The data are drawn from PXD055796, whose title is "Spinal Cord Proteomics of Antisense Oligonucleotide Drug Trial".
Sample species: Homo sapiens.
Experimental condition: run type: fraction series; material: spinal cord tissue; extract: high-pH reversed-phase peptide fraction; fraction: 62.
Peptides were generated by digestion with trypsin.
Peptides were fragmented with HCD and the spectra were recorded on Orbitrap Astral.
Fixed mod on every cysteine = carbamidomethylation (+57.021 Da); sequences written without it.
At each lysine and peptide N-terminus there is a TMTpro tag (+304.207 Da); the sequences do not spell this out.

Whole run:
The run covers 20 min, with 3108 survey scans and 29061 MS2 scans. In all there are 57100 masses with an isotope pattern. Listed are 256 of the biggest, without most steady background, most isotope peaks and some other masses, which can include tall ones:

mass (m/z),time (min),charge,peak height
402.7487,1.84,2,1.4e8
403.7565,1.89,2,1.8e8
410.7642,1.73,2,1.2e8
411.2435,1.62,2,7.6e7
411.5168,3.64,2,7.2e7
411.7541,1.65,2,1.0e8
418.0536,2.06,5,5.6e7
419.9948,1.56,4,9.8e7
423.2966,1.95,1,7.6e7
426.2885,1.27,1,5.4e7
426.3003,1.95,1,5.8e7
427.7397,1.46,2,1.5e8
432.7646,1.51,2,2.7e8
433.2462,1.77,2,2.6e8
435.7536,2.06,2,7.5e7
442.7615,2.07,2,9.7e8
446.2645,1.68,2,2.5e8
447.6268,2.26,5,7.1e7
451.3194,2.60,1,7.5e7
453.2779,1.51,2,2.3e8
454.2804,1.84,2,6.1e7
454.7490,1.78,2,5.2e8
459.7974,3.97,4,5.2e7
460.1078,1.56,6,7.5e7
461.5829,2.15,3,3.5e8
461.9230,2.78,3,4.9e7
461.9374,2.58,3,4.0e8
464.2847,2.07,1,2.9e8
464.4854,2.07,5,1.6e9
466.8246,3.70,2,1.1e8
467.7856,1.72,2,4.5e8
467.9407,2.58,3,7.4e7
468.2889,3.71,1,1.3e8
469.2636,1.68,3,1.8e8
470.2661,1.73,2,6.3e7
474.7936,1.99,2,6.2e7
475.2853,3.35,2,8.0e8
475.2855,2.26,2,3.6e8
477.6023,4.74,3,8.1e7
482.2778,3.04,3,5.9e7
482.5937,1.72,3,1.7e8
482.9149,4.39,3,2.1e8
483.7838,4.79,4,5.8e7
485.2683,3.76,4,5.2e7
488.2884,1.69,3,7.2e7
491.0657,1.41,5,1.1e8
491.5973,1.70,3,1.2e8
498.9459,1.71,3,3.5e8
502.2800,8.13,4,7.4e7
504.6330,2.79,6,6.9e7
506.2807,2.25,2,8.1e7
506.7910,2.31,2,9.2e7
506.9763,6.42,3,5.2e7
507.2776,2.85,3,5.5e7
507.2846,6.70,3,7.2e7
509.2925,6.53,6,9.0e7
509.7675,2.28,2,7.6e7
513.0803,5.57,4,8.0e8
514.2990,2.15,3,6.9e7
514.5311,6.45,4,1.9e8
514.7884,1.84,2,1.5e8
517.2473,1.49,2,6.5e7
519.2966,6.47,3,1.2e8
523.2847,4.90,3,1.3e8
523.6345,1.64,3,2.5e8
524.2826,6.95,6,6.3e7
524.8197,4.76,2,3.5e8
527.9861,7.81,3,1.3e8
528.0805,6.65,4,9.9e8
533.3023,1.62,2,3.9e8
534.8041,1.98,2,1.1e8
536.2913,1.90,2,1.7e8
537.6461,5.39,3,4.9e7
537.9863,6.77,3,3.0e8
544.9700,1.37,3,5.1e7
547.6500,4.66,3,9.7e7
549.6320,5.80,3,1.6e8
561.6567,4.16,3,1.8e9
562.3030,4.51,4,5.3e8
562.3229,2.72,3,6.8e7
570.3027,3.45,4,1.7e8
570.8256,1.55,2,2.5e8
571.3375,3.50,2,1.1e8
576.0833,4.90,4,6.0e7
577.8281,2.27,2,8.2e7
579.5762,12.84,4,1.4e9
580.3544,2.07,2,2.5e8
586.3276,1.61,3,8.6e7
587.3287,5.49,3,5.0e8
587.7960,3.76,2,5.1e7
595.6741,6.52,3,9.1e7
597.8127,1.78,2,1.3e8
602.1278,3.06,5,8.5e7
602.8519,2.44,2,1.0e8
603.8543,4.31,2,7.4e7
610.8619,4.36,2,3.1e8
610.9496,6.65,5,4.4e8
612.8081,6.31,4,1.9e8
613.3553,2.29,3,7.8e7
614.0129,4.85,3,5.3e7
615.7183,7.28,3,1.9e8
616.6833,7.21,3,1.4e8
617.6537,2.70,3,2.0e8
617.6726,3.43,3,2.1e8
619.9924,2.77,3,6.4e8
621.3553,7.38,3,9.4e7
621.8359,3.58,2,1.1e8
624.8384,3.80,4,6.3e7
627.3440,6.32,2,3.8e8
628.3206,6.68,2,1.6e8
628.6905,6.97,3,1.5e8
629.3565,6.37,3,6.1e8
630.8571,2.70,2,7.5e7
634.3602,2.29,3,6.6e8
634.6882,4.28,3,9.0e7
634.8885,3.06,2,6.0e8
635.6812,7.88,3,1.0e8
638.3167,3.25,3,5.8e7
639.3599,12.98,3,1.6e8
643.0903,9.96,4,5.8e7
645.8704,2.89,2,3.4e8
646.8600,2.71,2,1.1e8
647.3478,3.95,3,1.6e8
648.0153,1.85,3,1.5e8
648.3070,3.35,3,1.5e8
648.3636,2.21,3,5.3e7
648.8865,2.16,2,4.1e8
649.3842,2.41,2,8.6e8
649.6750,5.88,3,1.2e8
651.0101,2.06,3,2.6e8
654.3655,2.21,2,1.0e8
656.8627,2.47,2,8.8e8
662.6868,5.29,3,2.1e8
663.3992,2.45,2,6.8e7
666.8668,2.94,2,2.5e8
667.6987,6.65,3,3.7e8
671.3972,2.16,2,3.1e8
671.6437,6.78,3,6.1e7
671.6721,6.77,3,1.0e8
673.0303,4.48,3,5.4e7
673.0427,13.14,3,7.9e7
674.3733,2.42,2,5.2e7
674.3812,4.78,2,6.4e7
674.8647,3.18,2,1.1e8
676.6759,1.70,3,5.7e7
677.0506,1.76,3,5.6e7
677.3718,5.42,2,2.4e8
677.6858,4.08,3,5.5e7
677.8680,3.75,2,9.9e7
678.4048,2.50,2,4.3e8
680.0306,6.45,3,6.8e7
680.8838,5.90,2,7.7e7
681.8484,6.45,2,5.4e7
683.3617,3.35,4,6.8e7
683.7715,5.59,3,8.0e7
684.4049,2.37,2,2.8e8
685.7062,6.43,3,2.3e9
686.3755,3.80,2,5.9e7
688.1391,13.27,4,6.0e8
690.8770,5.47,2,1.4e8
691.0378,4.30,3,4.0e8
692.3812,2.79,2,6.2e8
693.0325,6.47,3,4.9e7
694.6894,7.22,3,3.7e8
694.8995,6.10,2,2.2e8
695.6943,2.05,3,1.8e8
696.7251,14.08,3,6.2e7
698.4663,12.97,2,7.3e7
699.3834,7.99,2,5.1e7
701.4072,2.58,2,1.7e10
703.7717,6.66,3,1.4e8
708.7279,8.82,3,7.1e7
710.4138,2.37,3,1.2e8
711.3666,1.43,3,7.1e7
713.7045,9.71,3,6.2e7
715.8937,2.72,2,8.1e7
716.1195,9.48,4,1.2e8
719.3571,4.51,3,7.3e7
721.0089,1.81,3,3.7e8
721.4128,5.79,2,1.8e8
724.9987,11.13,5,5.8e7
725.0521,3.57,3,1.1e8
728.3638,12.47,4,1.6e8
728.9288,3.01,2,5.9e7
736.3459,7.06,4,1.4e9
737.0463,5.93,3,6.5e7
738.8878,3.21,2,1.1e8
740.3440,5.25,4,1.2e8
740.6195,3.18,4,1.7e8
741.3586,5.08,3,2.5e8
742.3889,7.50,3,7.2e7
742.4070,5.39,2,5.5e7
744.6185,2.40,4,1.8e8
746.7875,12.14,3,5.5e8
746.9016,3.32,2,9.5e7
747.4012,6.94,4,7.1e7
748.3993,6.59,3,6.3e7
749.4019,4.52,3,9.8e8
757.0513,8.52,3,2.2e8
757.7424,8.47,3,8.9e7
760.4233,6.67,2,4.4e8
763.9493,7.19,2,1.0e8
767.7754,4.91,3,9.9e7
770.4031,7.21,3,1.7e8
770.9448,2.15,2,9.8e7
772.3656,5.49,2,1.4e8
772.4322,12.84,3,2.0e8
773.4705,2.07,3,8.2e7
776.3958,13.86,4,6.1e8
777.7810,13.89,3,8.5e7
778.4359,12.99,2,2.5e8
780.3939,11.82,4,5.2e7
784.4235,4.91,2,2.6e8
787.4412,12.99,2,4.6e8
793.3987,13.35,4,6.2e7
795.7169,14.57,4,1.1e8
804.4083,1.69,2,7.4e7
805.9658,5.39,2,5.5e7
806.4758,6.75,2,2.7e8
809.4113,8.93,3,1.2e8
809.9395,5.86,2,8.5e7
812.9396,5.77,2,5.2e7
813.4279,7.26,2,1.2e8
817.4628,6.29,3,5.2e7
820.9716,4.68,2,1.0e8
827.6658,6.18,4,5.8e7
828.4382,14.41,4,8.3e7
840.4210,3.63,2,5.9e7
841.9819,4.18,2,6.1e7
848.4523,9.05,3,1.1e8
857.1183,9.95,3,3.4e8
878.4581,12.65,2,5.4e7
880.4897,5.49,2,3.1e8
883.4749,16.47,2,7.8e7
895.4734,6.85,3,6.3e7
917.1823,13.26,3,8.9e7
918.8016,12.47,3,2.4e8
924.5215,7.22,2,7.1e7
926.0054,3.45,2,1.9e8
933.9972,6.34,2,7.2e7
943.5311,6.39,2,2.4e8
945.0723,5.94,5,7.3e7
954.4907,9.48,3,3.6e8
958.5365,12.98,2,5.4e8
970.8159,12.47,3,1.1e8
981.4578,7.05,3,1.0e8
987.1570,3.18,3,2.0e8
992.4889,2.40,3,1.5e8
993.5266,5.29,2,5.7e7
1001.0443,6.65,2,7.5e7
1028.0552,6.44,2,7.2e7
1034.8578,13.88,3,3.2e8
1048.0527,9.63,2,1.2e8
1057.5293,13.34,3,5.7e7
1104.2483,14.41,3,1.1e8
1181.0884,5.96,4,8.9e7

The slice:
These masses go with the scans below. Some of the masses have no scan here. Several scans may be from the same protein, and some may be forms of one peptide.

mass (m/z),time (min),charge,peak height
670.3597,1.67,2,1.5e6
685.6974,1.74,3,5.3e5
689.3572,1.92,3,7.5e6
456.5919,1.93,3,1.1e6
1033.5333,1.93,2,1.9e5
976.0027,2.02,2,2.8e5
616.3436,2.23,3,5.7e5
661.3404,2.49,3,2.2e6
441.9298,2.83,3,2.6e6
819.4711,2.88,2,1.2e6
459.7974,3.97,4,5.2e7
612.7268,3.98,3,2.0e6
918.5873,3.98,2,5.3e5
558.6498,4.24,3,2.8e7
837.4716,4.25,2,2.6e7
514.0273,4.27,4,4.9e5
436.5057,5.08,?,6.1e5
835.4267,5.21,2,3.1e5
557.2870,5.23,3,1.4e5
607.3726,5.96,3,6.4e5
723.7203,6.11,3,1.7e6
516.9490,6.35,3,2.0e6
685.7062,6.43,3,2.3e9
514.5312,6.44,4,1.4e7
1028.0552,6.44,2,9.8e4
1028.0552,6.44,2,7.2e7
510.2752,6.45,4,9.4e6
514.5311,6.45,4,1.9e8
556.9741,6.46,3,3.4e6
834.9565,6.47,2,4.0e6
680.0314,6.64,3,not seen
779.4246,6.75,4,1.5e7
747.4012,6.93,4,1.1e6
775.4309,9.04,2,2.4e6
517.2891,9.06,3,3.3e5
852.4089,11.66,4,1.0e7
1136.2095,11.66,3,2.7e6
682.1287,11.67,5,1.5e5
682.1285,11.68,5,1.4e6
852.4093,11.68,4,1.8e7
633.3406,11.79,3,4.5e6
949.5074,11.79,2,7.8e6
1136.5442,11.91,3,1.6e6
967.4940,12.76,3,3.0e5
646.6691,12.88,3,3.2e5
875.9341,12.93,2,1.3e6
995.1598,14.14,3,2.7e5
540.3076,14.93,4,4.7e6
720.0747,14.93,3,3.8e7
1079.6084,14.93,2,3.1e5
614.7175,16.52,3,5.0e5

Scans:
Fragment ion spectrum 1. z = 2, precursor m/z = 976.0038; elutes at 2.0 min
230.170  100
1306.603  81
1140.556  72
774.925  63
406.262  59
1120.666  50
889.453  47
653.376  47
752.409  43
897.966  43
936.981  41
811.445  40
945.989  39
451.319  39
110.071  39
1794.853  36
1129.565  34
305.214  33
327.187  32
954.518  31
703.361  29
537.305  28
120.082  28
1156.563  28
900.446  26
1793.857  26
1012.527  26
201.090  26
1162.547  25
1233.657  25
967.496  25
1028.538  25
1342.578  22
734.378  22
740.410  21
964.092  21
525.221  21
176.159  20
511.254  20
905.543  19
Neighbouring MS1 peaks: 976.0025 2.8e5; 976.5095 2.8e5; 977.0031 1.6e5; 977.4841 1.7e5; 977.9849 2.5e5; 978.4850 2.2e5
Hits:
* TMSQASTEASSDK (confident)
Protein: Protein-arginine deiminase type-2 (PADI2, Q9Y2J8)
Explained peaks: intact tag at 305.214; b1 at 406.262; y1 at 451.319; b2 at 537.305; y3 at 653.376; b4-18 at 734.378; y4 at 740.410; y5 at 811.445; prec-17^2 at 967.496; b8 at 1140.556

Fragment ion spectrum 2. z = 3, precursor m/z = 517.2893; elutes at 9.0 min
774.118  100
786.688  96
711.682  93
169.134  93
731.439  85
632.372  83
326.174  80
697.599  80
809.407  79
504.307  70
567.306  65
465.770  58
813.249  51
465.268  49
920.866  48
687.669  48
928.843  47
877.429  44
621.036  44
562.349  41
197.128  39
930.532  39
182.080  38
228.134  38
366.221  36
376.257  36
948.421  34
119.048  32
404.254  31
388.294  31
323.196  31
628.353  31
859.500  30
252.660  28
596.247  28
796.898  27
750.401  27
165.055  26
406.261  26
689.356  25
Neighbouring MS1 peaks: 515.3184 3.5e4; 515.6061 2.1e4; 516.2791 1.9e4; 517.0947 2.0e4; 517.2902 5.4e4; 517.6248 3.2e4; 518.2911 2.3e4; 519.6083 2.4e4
Hits:
* AQQVQAPVELY (confident)
Protein: Protein-arginine deiminase type-2 (PADI2, Q9Y2J8) (or a close relative)
Explained peaks: y1 at 182.080; b1 at 376.257; b2 at 504.307; b3 at 632.372; b4 at 731.439; b5 at 859.500; b6 at 930.532

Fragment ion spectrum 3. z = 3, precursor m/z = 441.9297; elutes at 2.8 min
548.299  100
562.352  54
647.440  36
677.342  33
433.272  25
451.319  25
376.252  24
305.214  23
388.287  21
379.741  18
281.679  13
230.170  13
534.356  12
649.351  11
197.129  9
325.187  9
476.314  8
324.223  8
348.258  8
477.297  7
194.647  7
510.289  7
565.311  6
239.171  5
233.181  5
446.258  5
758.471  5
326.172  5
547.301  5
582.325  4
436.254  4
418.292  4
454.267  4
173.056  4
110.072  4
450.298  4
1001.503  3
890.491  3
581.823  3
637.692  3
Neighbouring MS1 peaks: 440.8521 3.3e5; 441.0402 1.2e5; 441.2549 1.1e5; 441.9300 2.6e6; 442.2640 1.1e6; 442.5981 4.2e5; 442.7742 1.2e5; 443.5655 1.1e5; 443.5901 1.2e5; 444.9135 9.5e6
Hits:
* AGDELT[-18.0106]K (probable)
Protein: Protein kinase C and casein kinase substrate in neurons protein 1 (PACSIN1, Q9BY11) (or a close relative)
Explained peaks: int GD at 173.056; int LT[-18.0106] at 197.129; intact tag at 305.214; y3^2 at 324.223; int ELT[-18.0106] at 326.172; a1 at 348.258; b1 at 376.252; y4-18^2 at 379.741; b2 at 433.272; prec-17^3 at 436.254; y5^2 at 446.258; y1 at 451.319; y2 at 534.356; b3 at 548.299; y3 at 647.440; a4 at 649.351; b4 at 677.342; y4-18 at 758.471

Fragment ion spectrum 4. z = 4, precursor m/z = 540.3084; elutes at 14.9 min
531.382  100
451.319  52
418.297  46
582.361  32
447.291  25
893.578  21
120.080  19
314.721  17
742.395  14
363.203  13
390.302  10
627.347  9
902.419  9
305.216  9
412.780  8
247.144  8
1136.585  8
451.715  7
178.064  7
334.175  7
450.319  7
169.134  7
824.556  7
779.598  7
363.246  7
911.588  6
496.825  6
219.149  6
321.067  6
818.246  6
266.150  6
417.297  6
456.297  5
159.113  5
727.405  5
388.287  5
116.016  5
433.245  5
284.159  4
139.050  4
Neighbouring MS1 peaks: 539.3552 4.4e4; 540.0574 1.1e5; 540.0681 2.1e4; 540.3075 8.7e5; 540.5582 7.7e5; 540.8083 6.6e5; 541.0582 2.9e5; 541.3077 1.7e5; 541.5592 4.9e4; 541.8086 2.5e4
Hits:
* ILPPVSVFVCCMK (confident)
Protein: Protein-arginine deiminase type-2 (PADI2, Q9Y2J8)
Explained peaks: immonium F at 120.080; int VF-28 at 219.149; int VF at 247.144; int PVS-18 at 266.150; int PVS at 284.159; intact tag at 305.216; int CC at 321.067; int SVF at 334.175; a1 at 390.302; b1 at 418.297; int VSVF at 433.245; y1 at 451.319; y4^2 at 451.715; b2 at 531.382; y2 at 582.361; int PPVSVF at 627.347; y3 at 742.395; b5 at 824.556; b6-18 at 893.578; y4 at 902.419; b6 at 911.588

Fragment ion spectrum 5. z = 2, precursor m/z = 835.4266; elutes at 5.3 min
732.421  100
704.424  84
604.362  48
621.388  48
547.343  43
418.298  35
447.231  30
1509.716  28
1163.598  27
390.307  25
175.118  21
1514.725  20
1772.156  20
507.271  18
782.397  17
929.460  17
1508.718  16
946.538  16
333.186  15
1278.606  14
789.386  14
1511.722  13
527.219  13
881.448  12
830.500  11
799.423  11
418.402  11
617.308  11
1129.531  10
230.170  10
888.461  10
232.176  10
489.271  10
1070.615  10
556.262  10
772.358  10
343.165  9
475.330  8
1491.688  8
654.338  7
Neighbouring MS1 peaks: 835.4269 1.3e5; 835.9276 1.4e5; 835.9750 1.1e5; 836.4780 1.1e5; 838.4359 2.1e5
Hits:
* SDFQVNLN[+0.9840]NASR (probable)
* SDFQVN[+0.9840]LNNASR (unlikely)
* SDFQVNLNN[+0.9840]ASR (unlikely)
Protein: Catenin delta-1 (CTNND1, O60716)
Explained peaks, taking the likeliest candidate: y1 at 175.118; y3 at 333.186; y4 at 447.231; b2-18 at 489.271; b2 at 507.271; b3 at 654.338; y7-17 at 772.358; b4 at 782.397; y7 at 789.386; y8 at 888.461; y10 at 1163.598; y11 at 1278.606

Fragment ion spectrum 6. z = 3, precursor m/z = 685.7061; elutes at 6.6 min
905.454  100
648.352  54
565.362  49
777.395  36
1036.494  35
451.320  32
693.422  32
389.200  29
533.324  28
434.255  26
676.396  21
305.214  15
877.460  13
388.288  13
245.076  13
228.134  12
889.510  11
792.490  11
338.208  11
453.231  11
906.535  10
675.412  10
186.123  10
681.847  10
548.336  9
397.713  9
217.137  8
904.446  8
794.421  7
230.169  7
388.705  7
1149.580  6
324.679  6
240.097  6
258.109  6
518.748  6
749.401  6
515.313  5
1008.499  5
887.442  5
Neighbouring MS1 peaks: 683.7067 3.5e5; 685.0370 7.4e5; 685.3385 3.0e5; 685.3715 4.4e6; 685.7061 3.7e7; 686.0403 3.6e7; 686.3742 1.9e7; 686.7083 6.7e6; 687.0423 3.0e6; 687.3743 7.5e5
Hits:
* EVDEQMLNVQNK (confident)
Protein: Tubulin beta-2A chain (TUBB2A, Q13885) (or a close relative)
Explained peaks: int LN at 228.134; int EQ-18 at 240.097; int DE at 245.076; int EQ at 258.109; intact tag at 305.214; b1 at 434.255; y1 at 451.320; b2-18 at 515.313; b2 at 533.324; y2-17 at 548.336; y2 at 565.362; b3 at 648.352; y3-18 at 675.412; y3-17 at 676.396; y3 at 693.422; a4 at 749.401; b4 at 777.395; y4 at 792.490; a5 at 877.460; b5-18 at 887.442; y5-17 at 889.510; b5 at 905.454; y5 at 906.535; a6 at 1008.499; b6 at 1036.494; b7 at 1149.580

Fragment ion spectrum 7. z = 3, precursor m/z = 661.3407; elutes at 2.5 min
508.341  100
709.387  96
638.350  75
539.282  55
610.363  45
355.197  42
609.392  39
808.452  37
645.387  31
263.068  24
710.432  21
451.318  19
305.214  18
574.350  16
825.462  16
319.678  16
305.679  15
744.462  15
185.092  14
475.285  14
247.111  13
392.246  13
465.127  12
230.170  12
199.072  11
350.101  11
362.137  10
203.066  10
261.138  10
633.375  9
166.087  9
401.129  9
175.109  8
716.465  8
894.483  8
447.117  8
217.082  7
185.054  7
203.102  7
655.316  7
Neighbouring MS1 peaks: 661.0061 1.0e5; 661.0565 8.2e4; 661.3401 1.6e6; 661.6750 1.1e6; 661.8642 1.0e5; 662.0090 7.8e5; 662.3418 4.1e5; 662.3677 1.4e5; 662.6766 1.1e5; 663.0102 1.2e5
Hits:
* SM[+15.9949]VAVM[+15.9949]DSDTTGK (confident)
Protein: Calpain small subunit 1 (CAPNS1, P04632)
Explained peaks: int TT-28 at 175.109; int DS-18 at 185.054; int TT-18 at 185.092; int DT-18 at 199.072; int DS at 203.066; int TT at 203.102; int DT at 217.082; int M[+15.9949]V at 247.111; int M[+15.9949]D at 263.068; intact tag at 305.214; int M[+15.9949]DS at 350.101; int VM[+15.9949]D at 362.137; b1 at 392.246; y1 at 451.318; int M[+15.9949]DSD at 465.127; b2-64 at 475.285; y2 at 508.341; b2 at 539.282; b3-64 at 574.350; y3 at 609.392; b3 at 638.350; b4-64 at 645.387; b4 at 709.387; y4 at 710.432; b5-64 at 744.462; b5 at 808.452; y5 at 825.462; y6-18 at 894.483

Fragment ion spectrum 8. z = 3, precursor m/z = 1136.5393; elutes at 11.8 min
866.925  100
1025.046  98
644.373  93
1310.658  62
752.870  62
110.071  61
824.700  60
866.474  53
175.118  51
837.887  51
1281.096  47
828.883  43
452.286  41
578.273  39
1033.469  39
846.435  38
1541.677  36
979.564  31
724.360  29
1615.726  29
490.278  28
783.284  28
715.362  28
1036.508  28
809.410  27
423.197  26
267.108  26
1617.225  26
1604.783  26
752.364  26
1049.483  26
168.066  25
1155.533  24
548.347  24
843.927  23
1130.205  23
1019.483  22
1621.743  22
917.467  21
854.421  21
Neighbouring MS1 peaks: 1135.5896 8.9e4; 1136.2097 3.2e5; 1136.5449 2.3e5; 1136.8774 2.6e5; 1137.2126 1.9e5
Hits:
* FWEVISDEHGIDPTGTYHGDSDLQLDR as its M+1 isotope (probable)
Explained peaks: immonium H at 110.071; y1 at 175.118; int EH at 267.108; int HGID at 423.197; b1 at 452.286; y10^2 at 578.273; y5 at 644.373; b9-18^2 at 715.362; b9^2 at 724.360; b10^2 at 752.870; b11^2 at 809.410; y15-18^2 at 828.883; y15^2 at 837.887; y7 at 846.435; b4 at 866.474; b12^2 at 866.925; b5 at 979.564; prec-18^3 at 1130.205; y10 at 1155.533; b20^2 at 1281.096; b8 at 1310.658

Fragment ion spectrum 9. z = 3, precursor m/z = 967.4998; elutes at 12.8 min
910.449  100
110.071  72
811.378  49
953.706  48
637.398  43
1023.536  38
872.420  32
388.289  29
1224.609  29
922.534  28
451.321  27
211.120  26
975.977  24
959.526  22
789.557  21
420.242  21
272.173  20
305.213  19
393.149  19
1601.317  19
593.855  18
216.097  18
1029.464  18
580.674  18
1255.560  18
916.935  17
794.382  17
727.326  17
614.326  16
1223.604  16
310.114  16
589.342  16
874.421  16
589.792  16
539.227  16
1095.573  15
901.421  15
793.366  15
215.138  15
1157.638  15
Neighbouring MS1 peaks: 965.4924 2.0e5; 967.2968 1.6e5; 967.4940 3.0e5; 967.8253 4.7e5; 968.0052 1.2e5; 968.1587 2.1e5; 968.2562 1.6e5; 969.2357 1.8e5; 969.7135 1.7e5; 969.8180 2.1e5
Hits:
* DFEDVIAEPEGTHSFDGIWK (probable)
Protein: Caveolin-1 (CAV1, Q03135)
Explained peaks: immonium H at 110.071; intact tag at 305.213; b1 at 420.242; y1 at 451.321; y2 at 637.398; b4-18 at 793.366; b4 at 811.378; b5 at 910.449; y5 at 922.534; b6 at 1023.536; b8 at 1223.604

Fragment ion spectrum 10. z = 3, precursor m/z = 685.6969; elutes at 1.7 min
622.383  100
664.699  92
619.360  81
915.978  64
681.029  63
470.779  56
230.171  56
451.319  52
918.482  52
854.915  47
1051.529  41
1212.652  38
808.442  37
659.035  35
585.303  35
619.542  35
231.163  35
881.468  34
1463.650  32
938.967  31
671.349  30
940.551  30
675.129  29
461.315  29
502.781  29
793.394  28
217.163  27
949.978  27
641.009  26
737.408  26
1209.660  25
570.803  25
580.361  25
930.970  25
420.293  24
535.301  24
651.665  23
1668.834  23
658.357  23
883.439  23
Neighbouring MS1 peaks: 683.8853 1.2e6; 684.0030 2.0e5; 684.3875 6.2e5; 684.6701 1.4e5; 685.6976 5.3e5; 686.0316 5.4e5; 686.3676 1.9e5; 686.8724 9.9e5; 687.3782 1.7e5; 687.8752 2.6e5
Hits:
* RPAM[+15.9949]LDNEADGNK (confident)
Protein: Ubiquitin carboxyl-terminal hydrolase 7 (USP7, Q93009)
Explained peaks: b1^2 at 231.163; y1 at 451.319; b1 at 461.315; b6^2 at 502.781; y3 at 622.383; y4 at 737.408; y5 at 808.442; b6-64 at 940.551; y7 at 1051.529

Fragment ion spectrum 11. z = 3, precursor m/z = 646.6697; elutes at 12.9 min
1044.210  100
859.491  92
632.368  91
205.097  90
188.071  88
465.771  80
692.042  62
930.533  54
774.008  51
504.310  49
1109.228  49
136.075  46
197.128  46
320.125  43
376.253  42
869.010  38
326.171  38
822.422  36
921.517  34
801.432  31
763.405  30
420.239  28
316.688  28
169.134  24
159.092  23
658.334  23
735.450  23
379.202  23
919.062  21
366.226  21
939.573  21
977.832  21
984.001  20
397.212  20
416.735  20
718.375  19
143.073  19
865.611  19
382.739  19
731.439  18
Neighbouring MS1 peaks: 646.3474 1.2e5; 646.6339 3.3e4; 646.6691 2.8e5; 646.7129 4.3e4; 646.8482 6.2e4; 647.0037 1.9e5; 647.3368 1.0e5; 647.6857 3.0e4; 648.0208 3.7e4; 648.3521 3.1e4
Relative to scan 2, the neutral mass is about 388.14 Da heavier. Shared peaks include that scan's b1, b2, b3, b4, b5 and b6.
Hits:
* AQQVQAPVELYSDW (confident)
Protein: Protein-arginine deiminase type-2 (PADI2, Q9Y2J8) (or a close relative)
Explained peaks: immonium Y at 136.075; immonium W at 159.092; y1 at 205.097; y2 at 320.125; int PVE at 326.171; b1 at 376.253; b2 at 504.310; b3 at 632.368; b4 at 731.439; b5 at 859.491; b6 at 930.533

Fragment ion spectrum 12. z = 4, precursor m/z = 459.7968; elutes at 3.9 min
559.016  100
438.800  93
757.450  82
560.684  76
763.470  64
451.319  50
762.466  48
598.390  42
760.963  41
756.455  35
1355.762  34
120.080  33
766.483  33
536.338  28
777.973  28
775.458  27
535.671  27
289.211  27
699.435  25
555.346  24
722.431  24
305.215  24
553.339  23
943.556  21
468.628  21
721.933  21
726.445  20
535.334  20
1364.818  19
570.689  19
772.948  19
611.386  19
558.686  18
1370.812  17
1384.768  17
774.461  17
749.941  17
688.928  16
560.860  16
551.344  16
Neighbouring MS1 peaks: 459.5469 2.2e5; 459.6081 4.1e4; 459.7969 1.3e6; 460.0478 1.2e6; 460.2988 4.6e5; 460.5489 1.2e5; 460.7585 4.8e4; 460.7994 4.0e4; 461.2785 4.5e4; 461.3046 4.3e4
Hits:
* RKPFTFK (confident)
Protein: Protein-arginine deiminase type-2 (PADI2, Q9Y2J8)
Explained peaks: immonium F at 120.080; intact tag at 305.215; b2-17^2 at 438.800; y1 at 451.319; b4-17^2 at 560.860; y2 at 598.390; b5-17^2 at 611.386; y3 at 699.435; y5 at 943.556

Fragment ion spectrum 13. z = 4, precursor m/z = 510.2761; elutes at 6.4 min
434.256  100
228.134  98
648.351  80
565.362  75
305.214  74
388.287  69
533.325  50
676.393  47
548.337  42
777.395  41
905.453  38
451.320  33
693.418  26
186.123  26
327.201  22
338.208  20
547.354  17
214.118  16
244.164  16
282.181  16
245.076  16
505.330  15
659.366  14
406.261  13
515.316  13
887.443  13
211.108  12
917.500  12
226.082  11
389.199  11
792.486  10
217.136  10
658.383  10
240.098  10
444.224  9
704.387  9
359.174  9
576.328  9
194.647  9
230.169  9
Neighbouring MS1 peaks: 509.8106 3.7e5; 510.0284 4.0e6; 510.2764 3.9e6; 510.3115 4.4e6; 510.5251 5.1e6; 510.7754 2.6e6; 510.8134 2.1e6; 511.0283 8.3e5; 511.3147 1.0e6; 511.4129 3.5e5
Hits: not identified

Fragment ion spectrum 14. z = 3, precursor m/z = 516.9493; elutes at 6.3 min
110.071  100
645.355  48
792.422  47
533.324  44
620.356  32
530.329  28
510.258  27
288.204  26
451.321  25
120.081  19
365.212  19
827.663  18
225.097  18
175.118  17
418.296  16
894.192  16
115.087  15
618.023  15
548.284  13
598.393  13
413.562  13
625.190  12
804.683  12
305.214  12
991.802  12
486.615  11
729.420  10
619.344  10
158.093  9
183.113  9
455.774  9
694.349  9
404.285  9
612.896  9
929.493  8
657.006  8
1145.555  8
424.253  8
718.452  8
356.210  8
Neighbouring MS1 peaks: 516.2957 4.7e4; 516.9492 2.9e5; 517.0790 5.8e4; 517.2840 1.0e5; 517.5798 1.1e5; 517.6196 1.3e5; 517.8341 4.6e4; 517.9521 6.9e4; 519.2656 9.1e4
Hits:
* VESHFDLELR (confident)
Protein: Pre-mRNA-processing-splicing factor 8 (PRPF8, Q6P2Q9)
Explained peaks: immonium H at 110.071; immonium F at 120.081; y1-17 at 158.093; y1 at 175.118; int SH at 225.097; y2 at 288.204; intact tag at 305.214; b1 at 404.285; b6^2 at 510.258; y4 at 530.329; b2 at 533.324; b3 at 620.356; y5 at 645.355; y6 at 792.422; y9 at 1145.555

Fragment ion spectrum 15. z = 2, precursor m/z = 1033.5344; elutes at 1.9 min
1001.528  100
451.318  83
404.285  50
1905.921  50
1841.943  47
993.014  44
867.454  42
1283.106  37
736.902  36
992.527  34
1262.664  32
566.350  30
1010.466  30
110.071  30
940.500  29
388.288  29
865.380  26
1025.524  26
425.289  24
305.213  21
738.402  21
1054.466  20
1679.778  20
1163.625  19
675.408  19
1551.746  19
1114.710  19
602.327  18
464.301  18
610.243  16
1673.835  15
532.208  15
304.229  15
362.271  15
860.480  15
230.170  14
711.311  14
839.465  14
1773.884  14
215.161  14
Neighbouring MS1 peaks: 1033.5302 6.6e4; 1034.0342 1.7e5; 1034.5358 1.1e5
Hits:
* VTM[+15.9949]SQASTEASSDK (probable)
Protein: Protein-arginine deiminase type-2 (PADI2, Q9Y2J8)
Explained peaks: intact tag at 305.213; b1 at 404.285; y1 at 451.318; y2 at 566.350; a5 at 839.465; b5 at 867.454; y6 at 940.500; prec-64^2 at 1001.528; b7 at 1025.524; b10-64 at 1262.664; b13-64 at 1551.746

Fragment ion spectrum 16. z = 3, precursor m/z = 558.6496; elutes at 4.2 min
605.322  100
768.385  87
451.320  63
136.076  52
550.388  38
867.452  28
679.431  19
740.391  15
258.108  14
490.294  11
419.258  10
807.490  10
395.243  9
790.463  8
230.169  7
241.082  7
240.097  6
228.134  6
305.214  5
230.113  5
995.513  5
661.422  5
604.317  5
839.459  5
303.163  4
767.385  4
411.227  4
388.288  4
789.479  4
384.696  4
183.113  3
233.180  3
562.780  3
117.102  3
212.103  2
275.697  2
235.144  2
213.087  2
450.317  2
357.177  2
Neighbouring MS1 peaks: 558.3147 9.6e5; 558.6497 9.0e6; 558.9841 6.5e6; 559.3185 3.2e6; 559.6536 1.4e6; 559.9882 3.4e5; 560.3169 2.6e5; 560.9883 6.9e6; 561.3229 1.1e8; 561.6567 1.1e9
Hits:
* NADYVQEVK (confident)
Protein: Synaptic vesicle membrane protein VAT-1 homolog-like (VAT1L, Q9HCJ6)
Explained peaks: immonium Y at 136.076; int VQ at 228.134; int QE-28 at 230.113; int QE-18 at 240.097; int QE at 258.108; y2^2 at 275.697; intact tag at 305.214; int VQE at 357.177; y4-18^2 at 395.243; b1 at 419.258; y1 at 451.320; b2 at 490.294; y2 at 550.388; b3 at 605.322; y3-18 at 661.422; y3 at 679.431; a4 at 740.391; b4 at 768.385; y4-18 at 789.479; y4-17 at 790.463; y4 at 807.490; a5 at 839.459; b5 at 867.452; b6 at 995.513

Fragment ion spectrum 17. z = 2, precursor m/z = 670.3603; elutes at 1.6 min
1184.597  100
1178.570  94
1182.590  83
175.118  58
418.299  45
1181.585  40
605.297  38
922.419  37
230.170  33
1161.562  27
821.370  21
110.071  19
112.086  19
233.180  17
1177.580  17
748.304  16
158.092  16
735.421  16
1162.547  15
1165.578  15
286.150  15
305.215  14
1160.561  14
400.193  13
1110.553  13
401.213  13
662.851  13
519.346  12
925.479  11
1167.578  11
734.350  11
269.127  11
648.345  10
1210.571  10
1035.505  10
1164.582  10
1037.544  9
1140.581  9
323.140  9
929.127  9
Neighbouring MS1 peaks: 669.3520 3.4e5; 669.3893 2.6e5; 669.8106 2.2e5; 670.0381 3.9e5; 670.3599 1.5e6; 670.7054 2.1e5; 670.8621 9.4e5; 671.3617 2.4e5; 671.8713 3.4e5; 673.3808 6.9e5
Hits:
* LTSESTNQR (confident)
Protein: Transmembrane emp24 domain-containing protein 4 (TMED4, Q7Z7H5)
Explained peaks: immonium R-17 at 112.086; y1-17 at 158.092; y1 at 175.118; y2-17 at 286.150; intact tag at 305.215; y3-17 at 400.193; b1 at 418.299; b2 at 519.346; y5 at 605.297; y6 at 734.350; b4 at 735.421; y7 at 821.370; y8 at 922.419; b7 at 1037.544

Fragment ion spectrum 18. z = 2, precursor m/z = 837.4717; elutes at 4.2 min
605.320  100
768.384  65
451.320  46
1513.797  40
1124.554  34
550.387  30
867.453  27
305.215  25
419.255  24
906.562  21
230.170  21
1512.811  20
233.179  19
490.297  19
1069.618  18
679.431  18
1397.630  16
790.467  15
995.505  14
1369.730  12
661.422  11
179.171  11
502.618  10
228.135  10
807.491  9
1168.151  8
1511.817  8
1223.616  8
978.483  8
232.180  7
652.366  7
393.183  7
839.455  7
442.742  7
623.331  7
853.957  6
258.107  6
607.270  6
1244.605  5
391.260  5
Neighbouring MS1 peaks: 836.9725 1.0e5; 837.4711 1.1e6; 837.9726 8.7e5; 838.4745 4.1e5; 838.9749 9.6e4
The same neutral mass as scan 16, in a different charge state and at about the same time. The peaks in common include that scan's b3, b4, b5, b6, y1, y2, y3 and y4.
Hits:
* NADYVQEVK (confident)
Protein: Synaptic vesicle membrane protein VAT-1 homolog-like (VAT1L, Q9HCJ6)
Explained peaks: int VQ at 228.135; int QE at 258.107; intact tag at 305.215; a1 at 391.260; b1 at 419.255; y1 at 451.320; b2 at 490.297; y2 at 550.387; b3 at 605.320; y3-18 at 661.422; y3 at 679.431; b4 at 768.384; y4-17 at 790.467; y4 at 807.491; a5 at 839.455; b5 at 867.453; y5 at 906.562; b6-17 at 978.483; b6 at 995.505; y6 at 1069.618; b7 at 1124.554; b8 at 1223.616

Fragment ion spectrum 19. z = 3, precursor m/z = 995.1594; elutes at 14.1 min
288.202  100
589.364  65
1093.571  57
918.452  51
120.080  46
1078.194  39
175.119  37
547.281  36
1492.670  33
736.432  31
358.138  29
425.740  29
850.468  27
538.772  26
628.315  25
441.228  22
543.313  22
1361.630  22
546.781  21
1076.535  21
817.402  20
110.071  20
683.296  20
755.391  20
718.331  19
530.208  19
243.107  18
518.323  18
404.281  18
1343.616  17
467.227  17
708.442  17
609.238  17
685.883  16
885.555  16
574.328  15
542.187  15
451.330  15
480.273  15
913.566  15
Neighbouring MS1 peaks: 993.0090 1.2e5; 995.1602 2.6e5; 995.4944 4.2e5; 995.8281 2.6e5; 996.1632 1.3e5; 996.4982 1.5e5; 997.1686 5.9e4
Hits:
* VNAFNQDITALMQGEETVGEEDIR (confident)
Protein: Interferon-induced GTP-binding protein Mx1 (MX1, P20591)
Explained peaks: immonium F at 120.080; y1 at 175.119; int NQ at 243.107; y2 at 288.202; int NQD at 358.138; b1 at 404.281; b2 at 518.323; b3 at 589.364; y6 at 718.331; b4 at 736.432; y7 at 817.402; b5 at 850.468; y8 at 918.452; b7-17 at 1076.535; b7 at 1093.571; y12-18 at 1343.616; y12 at 1361.630; y13 at 1492.670

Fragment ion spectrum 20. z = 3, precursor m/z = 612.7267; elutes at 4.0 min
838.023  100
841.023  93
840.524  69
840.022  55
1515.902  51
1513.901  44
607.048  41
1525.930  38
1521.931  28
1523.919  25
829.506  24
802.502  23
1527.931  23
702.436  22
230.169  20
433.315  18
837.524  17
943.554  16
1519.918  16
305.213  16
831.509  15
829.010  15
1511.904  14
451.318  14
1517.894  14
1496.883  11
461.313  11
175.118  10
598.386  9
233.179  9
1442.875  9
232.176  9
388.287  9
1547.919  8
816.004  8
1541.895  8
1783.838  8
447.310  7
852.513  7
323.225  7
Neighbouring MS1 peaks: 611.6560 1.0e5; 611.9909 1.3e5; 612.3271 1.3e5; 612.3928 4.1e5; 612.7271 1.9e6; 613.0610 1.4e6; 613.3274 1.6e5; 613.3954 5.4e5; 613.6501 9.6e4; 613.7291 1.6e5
Same neutral mass as scan 12, at another charge and at about the same time. The peaks in common include that scan's y1, y2 and y5.
Hits:
* RKPFTFK (probable)
Protein: Protein-arginine deiminase type-2 (PADI2, Q9Y2J8)
Explained peaks: intact tag at 305.213; a1 at 433.315; b2^2 at 447.310; y1 at 451.318; b1 at 461.313; y2 at 598.386; prec-17^3 at 607.048; y5 at 943.554

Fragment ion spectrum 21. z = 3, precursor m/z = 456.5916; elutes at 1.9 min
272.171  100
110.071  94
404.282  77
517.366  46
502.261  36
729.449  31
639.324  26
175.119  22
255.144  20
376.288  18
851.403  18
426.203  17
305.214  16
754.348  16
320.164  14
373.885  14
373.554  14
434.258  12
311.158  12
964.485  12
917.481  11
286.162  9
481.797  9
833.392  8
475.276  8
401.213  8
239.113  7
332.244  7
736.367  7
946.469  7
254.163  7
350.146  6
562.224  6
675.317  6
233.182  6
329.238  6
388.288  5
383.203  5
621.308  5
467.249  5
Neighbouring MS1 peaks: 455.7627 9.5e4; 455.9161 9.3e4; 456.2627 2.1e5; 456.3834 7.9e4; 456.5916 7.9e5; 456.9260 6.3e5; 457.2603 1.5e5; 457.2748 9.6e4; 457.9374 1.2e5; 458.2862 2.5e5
Hits:
* VLPDHTEPR (confident)
Protein: Cytochrome P450 4F2 (CYP4F2, P78329) (or a close relative)
Explained peaks: immonium H at 110.071; y1 at 175.119; int HT at 239.113; y2-18 at 254.163; y2-17 at 255.144; y2 at 272.171; intact tag at 305.214; y5-18^2 at 311.158; y5^2 at 320.164; int PDH at 350.146; a1 at 376.288; y3-18 at 383.203; y3 at 401.213; b1 at 404.282; y7^2 at 426.203; b6-18^2 at 475.276; y4 at 502.261; b2 at 517.366; y5-18 at 621.308; y5 at 639.324; b4 at 729.449; y6 at 754.348; y7-18 at 833.392; y7 at 851.403; y8-18 at 946.469; y8 at 964.485

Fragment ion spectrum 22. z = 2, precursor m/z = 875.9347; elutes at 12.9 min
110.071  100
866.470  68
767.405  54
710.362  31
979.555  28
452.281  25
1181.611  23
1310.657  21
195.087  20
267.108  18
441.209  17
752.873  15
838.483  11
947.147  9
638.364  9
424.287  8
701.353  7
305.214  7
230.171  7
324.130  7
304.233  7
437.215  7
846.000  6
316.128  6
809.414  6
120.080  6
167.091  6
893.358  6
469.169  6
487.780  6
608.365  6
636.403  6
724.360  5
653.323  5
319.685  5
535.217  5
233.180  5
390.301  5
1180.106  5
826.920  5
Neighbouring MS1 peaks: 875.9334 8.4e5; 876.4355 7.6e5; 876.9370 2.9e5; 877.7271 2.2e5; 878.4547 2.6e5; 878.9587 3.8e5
Hits:
* FWEVISDEHGID (confident)
Protein: Tubulin beta-2A chain (TUBB2A, Q13885) (or a close relative)
Explained peaks: immonium H at 110.071; immonium F at 120.080; int HG-28 at 167.091; int HG at 195.087; int EH at 267.108; intact tag at 305.214; int WE at 316.128; int EHG at 324.130; a1 at 424.287; int EHGI at 437.215; y4 at 441.209; b1 at 452.281; int SDEH at 469.169; b2 at 638.364; b9^2 at 724.360; b10^2 at 752.873; b3 at 767.405; b11^2 at 809.414; b4 at 866.470; b5 at 979.555; b7 at 1181.611; b8 at 1310.657

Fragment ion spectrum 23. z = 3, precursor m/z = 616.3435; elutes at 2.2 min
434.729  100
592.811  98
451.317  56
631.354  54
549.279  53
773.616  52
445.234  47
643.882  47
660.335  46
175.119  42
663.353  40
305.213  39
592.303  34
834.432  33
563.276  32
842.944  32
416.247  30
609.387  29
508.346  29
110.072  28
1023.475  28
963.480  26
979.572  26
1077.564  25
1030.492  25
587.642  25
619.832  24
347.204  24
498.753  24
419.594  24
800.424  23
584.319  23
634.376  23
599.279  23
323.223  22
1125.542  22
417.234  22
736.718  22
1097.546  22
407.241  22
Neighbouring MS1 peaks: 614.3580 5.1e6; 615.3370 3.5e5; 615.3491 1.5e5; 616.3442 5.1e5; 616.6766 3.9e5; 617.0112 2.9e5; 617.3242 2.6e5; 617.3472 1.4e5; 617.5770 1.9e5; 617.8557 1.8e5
Hits:
* RYEDQELTGK (confident)
Protein: Tyrosine-protein kinase BAZ1B (BAZ1B, Q9UIG0)
Explained peaks: intact tag at 305.213; b4^2 at 434.729; y1 at 451.317; b5^2 at 498.753; y2 at 508.346; b6^2 at 563.276; y3 at 609.387; b7^2 at 619.832; y6 at 979.572; y7-17 at 1077.564; a6 at 1097.546; b6 at 1125.542

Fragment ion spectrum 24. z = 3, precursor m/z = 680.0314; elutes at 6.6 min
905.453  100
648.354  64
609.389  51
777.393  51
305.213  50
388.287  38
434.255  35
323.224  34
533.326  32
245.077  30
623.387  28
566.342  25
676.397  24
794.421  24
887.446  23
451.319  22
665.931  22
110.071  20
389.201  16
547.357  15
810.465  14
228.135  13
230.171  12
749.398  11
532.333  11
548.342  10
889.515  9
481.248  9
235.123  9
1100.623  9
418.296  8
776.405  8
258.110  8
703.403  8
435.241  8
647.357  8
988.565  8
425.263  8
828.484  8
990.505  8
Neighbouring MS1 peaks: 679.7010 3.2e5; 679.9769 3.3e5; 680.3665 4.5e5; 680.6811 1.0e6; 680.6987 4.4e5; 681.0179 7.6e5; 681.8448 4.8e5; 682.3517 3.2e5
Against scan 6, the neutral mass is about 17.02 Da lighter. Shared peaks include that scan's b1, b2, b3, b4, b5 and y1. Shifted by that mass: that scan's y2 to 548.342, y3 to 676.397, y5 to 889.515.
Hits:
* EVDEQMLNVQN[-17.0265]K (possible)
* EVDEQMLN[-17.0265]VQNK (unlikely)
* EVDEQMLNVQ[-17.0265]NK (unlikely)
Protein: Tubulin beta-2A chain (TUBB2A, Q13885) (or a close relative), if the peptide is right
Explained peaks, taking the likeliest candidate: int LN at 228.135; int DE at 245.077; int EQ at 258.110; intact tag at 305.213; b1 at 434.255; y1 at 451.319; b2 at 533.326; y2 at 548.342; b3 at 648.354; y3 at 676.397; a4 at 749.398; b4 at 777.393; b5-18 at 887.446; y5 at 889.515; b5 at 905.453

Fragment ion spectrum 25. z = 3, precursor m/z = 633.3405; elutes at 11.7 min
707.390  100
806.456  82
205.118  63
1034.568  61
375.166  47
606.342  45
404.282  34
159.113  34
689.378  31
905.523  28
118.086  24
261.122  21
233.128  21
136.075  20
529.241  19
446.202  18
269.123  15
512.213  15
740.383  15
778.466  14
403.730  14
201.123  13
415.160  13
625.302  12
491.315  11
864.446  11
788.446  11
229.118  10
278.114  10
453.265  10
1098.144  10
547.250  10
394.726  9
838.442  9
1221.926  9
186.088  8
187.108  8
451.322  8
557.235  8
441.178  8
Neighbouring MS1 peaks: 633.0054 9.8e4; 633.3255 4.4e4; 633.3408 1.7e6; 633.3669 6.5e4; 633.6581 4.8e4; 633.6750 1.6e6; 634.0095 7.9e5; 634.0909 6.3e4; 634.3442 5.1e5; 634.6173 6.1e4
Hits:
* VSDTVVEPYNATLSV (confident)
Protein: Tubulin beta-2A chain (TUBB2A, Q13885) (or a close relative)
Explained peaks: y1 at 118.086; immonium Y at 136.075; int NA at 186.088; y2-18 at 187.108; int TV at 201.123; y2 at 205.118; int VE at 229.118; int PY-28 at 233.128; int PY at 261.122; int YN at 278.114; int PYN at 375.166; b1 at 404.282; int PYNA at 446.202; b2 at 491.315; int PYNAT at 547.250; b3 at 606.342; b4-18 at 689.378; b4 at 707.390; a5 at 778.466; b5-18 at 788.446; b5 at 806.456; y8 at 864.446; b6 at 905.523; b7 at 1034.568

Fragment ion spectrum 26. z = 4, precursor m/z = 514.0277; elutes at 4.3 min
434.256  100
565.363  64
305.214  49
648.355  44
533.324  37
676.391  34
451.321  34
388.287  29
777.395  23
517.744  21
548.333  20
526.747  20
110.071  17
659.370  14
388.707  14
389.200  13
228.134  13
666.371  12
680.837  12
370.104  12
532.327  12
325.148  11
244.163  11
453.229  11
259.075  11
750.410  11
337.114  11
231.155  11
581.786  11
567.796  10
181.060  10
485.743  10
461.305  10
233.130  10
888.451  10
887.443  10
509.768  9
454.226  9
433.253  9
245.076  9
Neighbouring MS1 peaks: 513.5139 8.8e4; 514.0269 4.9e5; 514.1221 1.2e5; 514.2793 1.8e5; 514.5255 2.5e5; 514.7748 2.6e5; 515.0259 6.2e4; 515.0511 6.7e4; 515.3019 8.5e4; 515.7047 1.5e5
Hits: no reliable match

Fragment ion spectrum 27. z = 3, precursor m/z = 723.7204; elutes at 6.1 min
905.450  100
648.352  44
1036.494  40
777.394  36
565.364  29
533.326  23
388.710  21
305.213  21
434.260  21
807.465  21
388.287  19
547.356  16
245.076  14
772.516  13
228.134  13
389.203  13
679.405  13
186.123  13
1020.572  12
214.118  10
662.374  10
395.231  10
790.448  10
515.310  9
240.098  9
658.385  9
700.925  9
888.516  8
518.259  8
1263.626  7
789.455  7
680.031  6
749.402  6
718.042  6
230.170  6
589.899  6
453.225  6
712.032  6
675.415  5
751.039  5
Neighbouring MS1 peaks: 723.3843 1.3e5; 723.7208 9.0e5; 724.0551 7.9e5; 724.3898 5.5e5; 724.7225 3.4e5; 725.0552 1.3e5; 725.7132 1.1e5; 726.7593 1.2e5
Compared with scan 6, this peptide measures about 114.04 Da heavier. Shared peaks include that scan's b1, b2, b3, b4, b5 and b6. Moved by the same mass: scan 6's b7 to 1263.626 (b8 here), y1 to 565.364 (y2 here), y2 to 679.405 (y3 here), y3 to 807.465 (y4 here), y5 to 1020.572 (y6 here).
Hits:
* EVDEQMLNVQNKN (confident)
Protein: Tubulin beta-2A chain (TUBB2A, Q13885) (or a close relative)
Explained peaks: int NV-28 at 186.123; int NV at 214.118; int LN at 228.134; int DE at 245.076; intact tag at 305.213; b1 at 434.260; b2-18 at 515.310; b2 at 533.326; y2-18 at 547.356; y2 at 565.364; b3 at 648.352; y3-17 at 662.374; int QNK at 675.415; y3 at 679.405; prec-17^3 at 718.042; a4 at 749.402; b4 at 777.394; y4-18 at 789.455; y4 at 807.465; b5 at 905.450; y6 at 1020.572; b6 at 1036.494; b8 at 1263.626

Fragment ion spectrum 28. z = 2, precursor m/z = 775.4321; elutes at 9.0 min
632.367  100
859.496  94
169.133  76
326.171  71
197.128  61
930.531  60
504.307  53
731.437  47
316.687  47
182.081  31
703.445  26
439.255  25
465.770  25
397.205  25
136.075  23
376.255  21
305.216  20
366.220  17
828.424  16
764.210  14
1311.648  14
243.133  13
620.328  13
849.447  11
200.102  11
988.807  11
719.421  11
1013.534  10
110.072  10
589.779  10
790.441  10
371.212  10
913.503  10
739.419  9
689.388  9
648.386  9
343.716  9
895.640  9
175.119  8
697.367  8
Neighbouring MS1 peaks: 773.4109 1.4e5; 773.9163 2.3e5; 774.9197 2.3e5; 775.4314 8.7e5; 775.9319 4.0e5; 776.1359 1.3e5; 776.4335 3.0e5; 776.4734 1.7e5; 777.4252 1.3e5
Same neutral mass as scan 2, at another charge and at about the same time. Recurring here: that scan's b2, b3, b4, b5, b6 and y1.
Hits:
* AQQVQAPVELY (confident)
Protein: Protein-arginine deiminase type-2 (PADI2, Q9Y2J8) (or a close relative)
Explained peaks: immonium Y at 136.075; int PV-28 at 169.133; y1 at 182.081; int PV at 197.128; int QA at 200.102; int EL at 243.133; intact tag at 305.216; int PVE at 326.171; int APVE at 397.205; int PVEL at 439.255; b2 at 504.307; y5 at 620.328; b3 at 632.367; a4 at 703.445; b4 at 731.437; b5 at 859.496; b6-17 at 913.503; b6 at 930.531

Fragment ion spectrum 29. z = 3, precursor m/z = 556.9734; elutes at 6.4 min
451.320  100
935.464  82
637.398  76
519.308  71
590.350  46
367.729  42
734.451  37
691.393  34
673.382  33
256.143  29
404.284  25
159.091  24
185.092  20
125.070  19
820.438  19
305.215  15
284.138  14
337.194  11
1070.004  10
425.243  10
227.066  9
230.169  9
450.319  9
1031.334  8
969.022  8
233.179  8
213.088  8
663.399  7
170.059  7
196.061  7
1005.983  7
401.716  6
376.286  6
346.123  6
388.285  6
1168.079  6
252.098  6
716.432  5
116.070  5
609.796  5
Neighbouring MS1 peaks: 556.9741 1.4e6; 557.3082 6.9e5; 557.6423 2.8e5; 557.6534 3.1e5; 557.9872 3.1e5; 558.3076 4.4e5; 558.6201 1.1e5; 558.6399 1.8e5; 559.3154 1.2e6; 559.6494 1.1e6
Hits:
* VDATEDPWK (confident)
Protein: S-formylglutathione hydrolase (ESD, P10768)
Explained peaks: immonium W at 159.091; int DP-28 at 185.092; int DP at 213.088; int PW-28 at 256.143; int PW at 284.138; intact tag at 305.215; int TED at 346.123; y3^2 at 367.729; a1 at 376.286; b1 at 404.284; y4^2 at 425.243; y1 at 451.320; b2 at 519.308; b3 at 590.350; y2 at 637.398; a4 at 663.399; b4-18 at 673.382; b4 at 691.393; y3 at 734.451; b5 at 820.438; b6 at 935.464

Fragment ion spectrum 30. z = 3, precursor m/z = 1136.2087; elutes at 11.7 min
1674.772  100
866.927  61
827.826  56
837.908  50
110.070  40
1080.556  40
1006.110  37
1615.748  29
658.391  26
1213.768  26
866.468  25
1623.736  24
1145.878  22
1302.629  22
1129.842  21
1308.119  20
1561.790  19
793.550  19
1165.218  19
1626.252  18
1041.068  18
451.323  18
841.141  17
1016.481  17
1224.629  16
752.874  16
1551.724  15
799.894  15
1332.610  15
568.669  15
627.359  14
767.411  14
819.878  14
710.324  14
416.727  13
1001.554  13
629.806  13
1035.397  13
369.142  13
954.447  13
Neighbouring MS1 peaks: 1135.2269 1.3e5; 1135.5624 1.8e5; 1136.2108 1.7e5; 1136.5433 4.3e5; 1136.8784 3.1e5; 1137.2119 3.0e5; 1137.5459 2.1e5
Relative to scan 22, the neutral mass is about 1655.75 Da heavier. Shared peaks include that scan's b3, b4 and b10^2.
Hits:
* FWEVISDEHGIDPTGSYHGDSDLQLER (probable)
Protein: Tubulin beta-2A chain (TUBB2A, Q13885) (or a close relative)
Explained peaks: immonium H at 110.070; y5 at 658.391; y12^2 at 710.324; b10^2 at 752.874; b3 at 767.411; b4 at 866.468; b12^2 at 866.927; y11 at 1332.610; y15 at 1674.772

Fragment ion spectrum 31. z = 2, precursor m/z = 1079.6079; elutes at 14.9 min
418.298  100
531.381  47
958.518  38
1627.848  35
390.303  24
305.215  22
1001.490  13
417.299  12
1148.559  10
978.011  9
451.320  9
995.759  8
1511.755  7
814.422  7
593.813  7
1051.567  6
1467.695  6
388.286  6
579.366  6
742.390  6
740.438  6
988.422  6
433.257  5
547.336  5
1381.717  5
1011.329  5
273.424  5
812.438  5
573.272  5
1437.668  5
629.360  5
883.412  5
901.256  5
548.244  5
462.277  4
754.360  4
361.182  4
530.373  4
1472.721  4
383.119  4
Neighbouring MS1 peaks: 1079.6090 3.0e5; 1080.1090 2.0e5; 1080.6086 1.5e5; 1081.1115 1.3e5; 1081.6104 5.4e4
The same neutral mass as scan 4, in a different charge state and at about the same time. Recurring here: that scan's b1, b2, y1 and y3.
Hits:
* ILPPVSVFVCCMK (confident)
Protein: Protein-arginine deiminase type-2 (PADI2, Q9Y2J8)
Explained peaks: intact tag at 305.215; a1 at 390.303; b1 at 418.298; y1 at 451.320; b2 at 531.381; y3 at 742.390; y11^2 at 814.422; y5 at 1001.490; y6 at 1148.559

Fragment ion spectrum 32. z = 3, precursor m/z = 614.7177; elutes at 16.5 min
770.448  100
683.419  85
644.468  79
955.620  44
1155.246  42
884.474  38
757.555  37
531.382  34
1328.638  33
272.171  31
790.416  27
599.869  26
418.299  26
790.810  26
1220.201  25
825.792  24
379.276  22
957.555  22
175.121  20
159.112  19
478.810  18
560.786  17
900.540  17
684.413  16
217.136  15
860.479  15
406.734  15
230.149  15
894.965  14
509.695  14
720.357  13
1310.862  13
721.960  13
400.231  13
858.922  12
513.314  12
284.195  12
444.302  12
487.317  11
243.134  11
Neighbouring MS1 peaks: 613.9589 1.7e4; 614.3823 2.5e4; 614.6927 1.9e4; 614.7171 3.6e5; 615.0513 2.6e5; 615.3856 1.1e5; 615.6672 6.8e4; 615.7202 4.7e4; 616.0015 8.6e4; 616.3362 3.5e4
Hits:
* LLLLESVSGLLQPR (confident)
Protein: Proline-, glutamic acid- and leucine-rich protein 1 (PELP1, Q8IZL8)
Explained peaks: y1 at 175.121; int LE at 243.134; y2 at 272.171; int GLL at 284.195; y3 at 400.231; b1 at 418.299; y4 at 513.314; b2 at 531.382; b3 at 644.468; y6 at 683.419; b4 at 757.555; y7 at 770.448; b6-18 at 955.620

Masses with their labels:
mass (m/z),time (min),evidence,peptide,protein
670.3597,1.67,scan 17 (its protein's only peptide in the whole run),LTSESTNQR,TMED4 (rests on one peptide)
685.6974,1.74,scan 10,RPAM[+15.9949]LDNEADGNK,USP7
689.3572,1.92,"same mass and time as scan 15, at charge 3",VTM[+15.9949]SQASTEASSDK,PADI2
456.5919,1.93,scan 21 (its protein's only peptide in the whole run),VLPDHTEPR,CYP4F2 (or a close relative) (rests on one peptide)
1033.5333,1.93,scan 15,VTM[+15.9949]SQASTEASSDK,PADI2
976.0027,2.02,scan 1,TMSQASTEASSDK,PADI2
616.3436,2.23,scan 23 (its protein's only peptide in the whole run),RYEDQELTGK,BAZ1B (rests on one peptide)
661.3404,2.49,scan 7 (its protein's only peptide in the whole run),SM[+15.9949]VAVM[+15.9949]DSDTTGK,CAPNS1 (rests on one peptide)
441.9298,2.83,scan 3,AGDELT[-18.0106]K,PACSIN1 (or a close relative)
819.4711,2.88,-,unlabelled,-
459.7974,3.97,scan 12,RKPFTFK,PADI2
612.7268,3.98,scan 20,RKPFTFK,PADI2
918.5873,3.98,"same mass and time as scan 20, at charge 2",RKPFTFK,PADI2
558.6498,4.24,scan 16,NADYVQEVK,VAT1L
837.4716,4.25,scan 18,NADYVQEVK,VAT1L
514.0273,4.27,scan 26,unlabelled,-
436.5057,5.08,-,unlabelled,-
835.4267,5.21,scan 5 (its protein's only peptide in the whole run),SDFQVNLN[+0.9840]NASR (site uncertain),CTNND1 (rests on one peptide)
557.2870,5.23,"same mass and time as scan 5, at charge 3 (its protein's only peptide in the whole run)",SDFQVNLN[+0.9840]NASR (site uncertain),CTNND1 (rests on one peptide)
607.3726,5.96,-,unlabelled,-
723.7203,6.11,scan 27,EVDEQMLNVQNKN,TUBB2A (or a close relative)
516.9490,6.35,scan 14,VESHFDLELR,PRPF8
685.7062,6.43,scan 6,EVDEQMLNVQNK,TUBB2A (or a close relative)
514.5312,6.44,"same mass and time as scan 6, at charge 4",EVDEQMLNVQNK,TUBB2A (or a close relative)
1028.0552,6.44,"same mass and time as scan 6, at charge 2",EVDEQMLNVQNK,TUBB2A (or a close relative)
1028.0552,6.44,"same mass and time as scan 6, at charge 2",EVDEQMLNVQNK,TUBB2A (or a close relative)
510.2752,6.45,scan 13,unlabelled,-
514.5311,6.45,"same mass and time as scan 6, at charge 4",EVDEQMLNVQNK,TUBB2A (or a close relative)
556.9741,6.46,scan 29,VDATEDPWK,ESD
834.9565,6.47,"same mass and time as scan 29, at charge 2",VDATEDPWK,ESD
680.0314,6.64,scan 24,EVDEQMLNVQN[-17.0265]K (uncertain),"TUBB2A (or a close relative), if the peptide is right"
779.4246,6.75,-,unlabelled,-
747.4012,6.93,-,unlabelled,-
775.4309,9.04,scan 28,AQQVQAPVELY,PADI2 (or a close relative)
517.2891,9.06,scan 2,AQQVQAPVELY,PADI2 (or a close relative)
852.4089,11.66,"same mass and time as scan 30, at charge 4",FWEVISDEHGIDPTGSYHGDSDLQLER,TUBB2A (or a close relative)
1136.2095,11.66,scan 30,FWEVISDEHGIDPTGSYHGDSDLQLER,TUBB2A (or a close relative)
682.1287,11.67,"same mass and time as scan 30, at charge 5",FWEVISDEHGIDPTGSYHGDSDLQLER,TUBB2A (or a close relative)
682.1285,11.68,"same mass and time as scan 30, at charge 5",FWEVISDEHGIDPTGSYHGDSDLQLER,TUBB2A (or a close relative)
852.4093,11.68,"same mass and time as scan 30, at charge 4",FWEVISDEHGIDPTGSYHGDSDLQLER,TUBB2A (or a close relative)
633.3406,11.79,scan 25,VSDTVVEPYNATLSV,TUBB2A (or a close relative)
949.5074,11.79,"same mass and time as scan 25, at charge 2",VSDTVVEPYNATLSV,TUBB2A (or a close relative)
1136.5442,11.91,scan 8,FWEVISDEHGIDPTGTYHGDSDLQLDR as its M+1 isotope,-
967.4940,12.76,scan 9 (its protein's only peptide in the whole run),DFEDVIAEPEGTHSFDGIWK,CAV1 (rests on one peptide)
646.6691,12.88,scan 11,AQQVQAPVELYSDW,PADI2 (or a close relative)
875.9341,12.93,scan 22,FWEVISDEHGID,TUBB2A (or a close relative)
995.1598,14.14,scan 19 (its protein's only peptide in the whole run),VNAFNQDITALMQGEETVGEEDIR,MX1 (rests on one peptide)
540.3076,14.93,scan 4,ILPPVSVFVCCMK,PADI2
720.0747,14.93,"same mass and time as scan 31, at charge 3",ILPPVSVFVCCMK,PADI2
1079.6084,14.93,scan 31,ILPPVSVFVCCMK,PADI2
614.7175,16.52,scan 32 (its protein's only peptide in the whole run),LLLLESVSGLLQPR,PELP1 (rests on one peptide)

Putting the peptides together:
- Scans 1, 2, 4, 11, 12, 15, 20, 28 and 31: 6 peptides of Protein-arginine deiminase type-2 (PADI2, Q9Y2J8). These scans cover residues 79-92, 303-315, 453-466 and 653-659 of its 665 residues. 2 of the peptides could also come from a close relative.
- Scans 6, 22, 25, 27 and 30: 5 peptides of Tubulin beta-2A chain (TUBB2A, Q13885). These scans cover residues 20-46, 175-189 and 325-337 of its 445 residues. Each could also come from a close relative. Scan 24 may belong here too.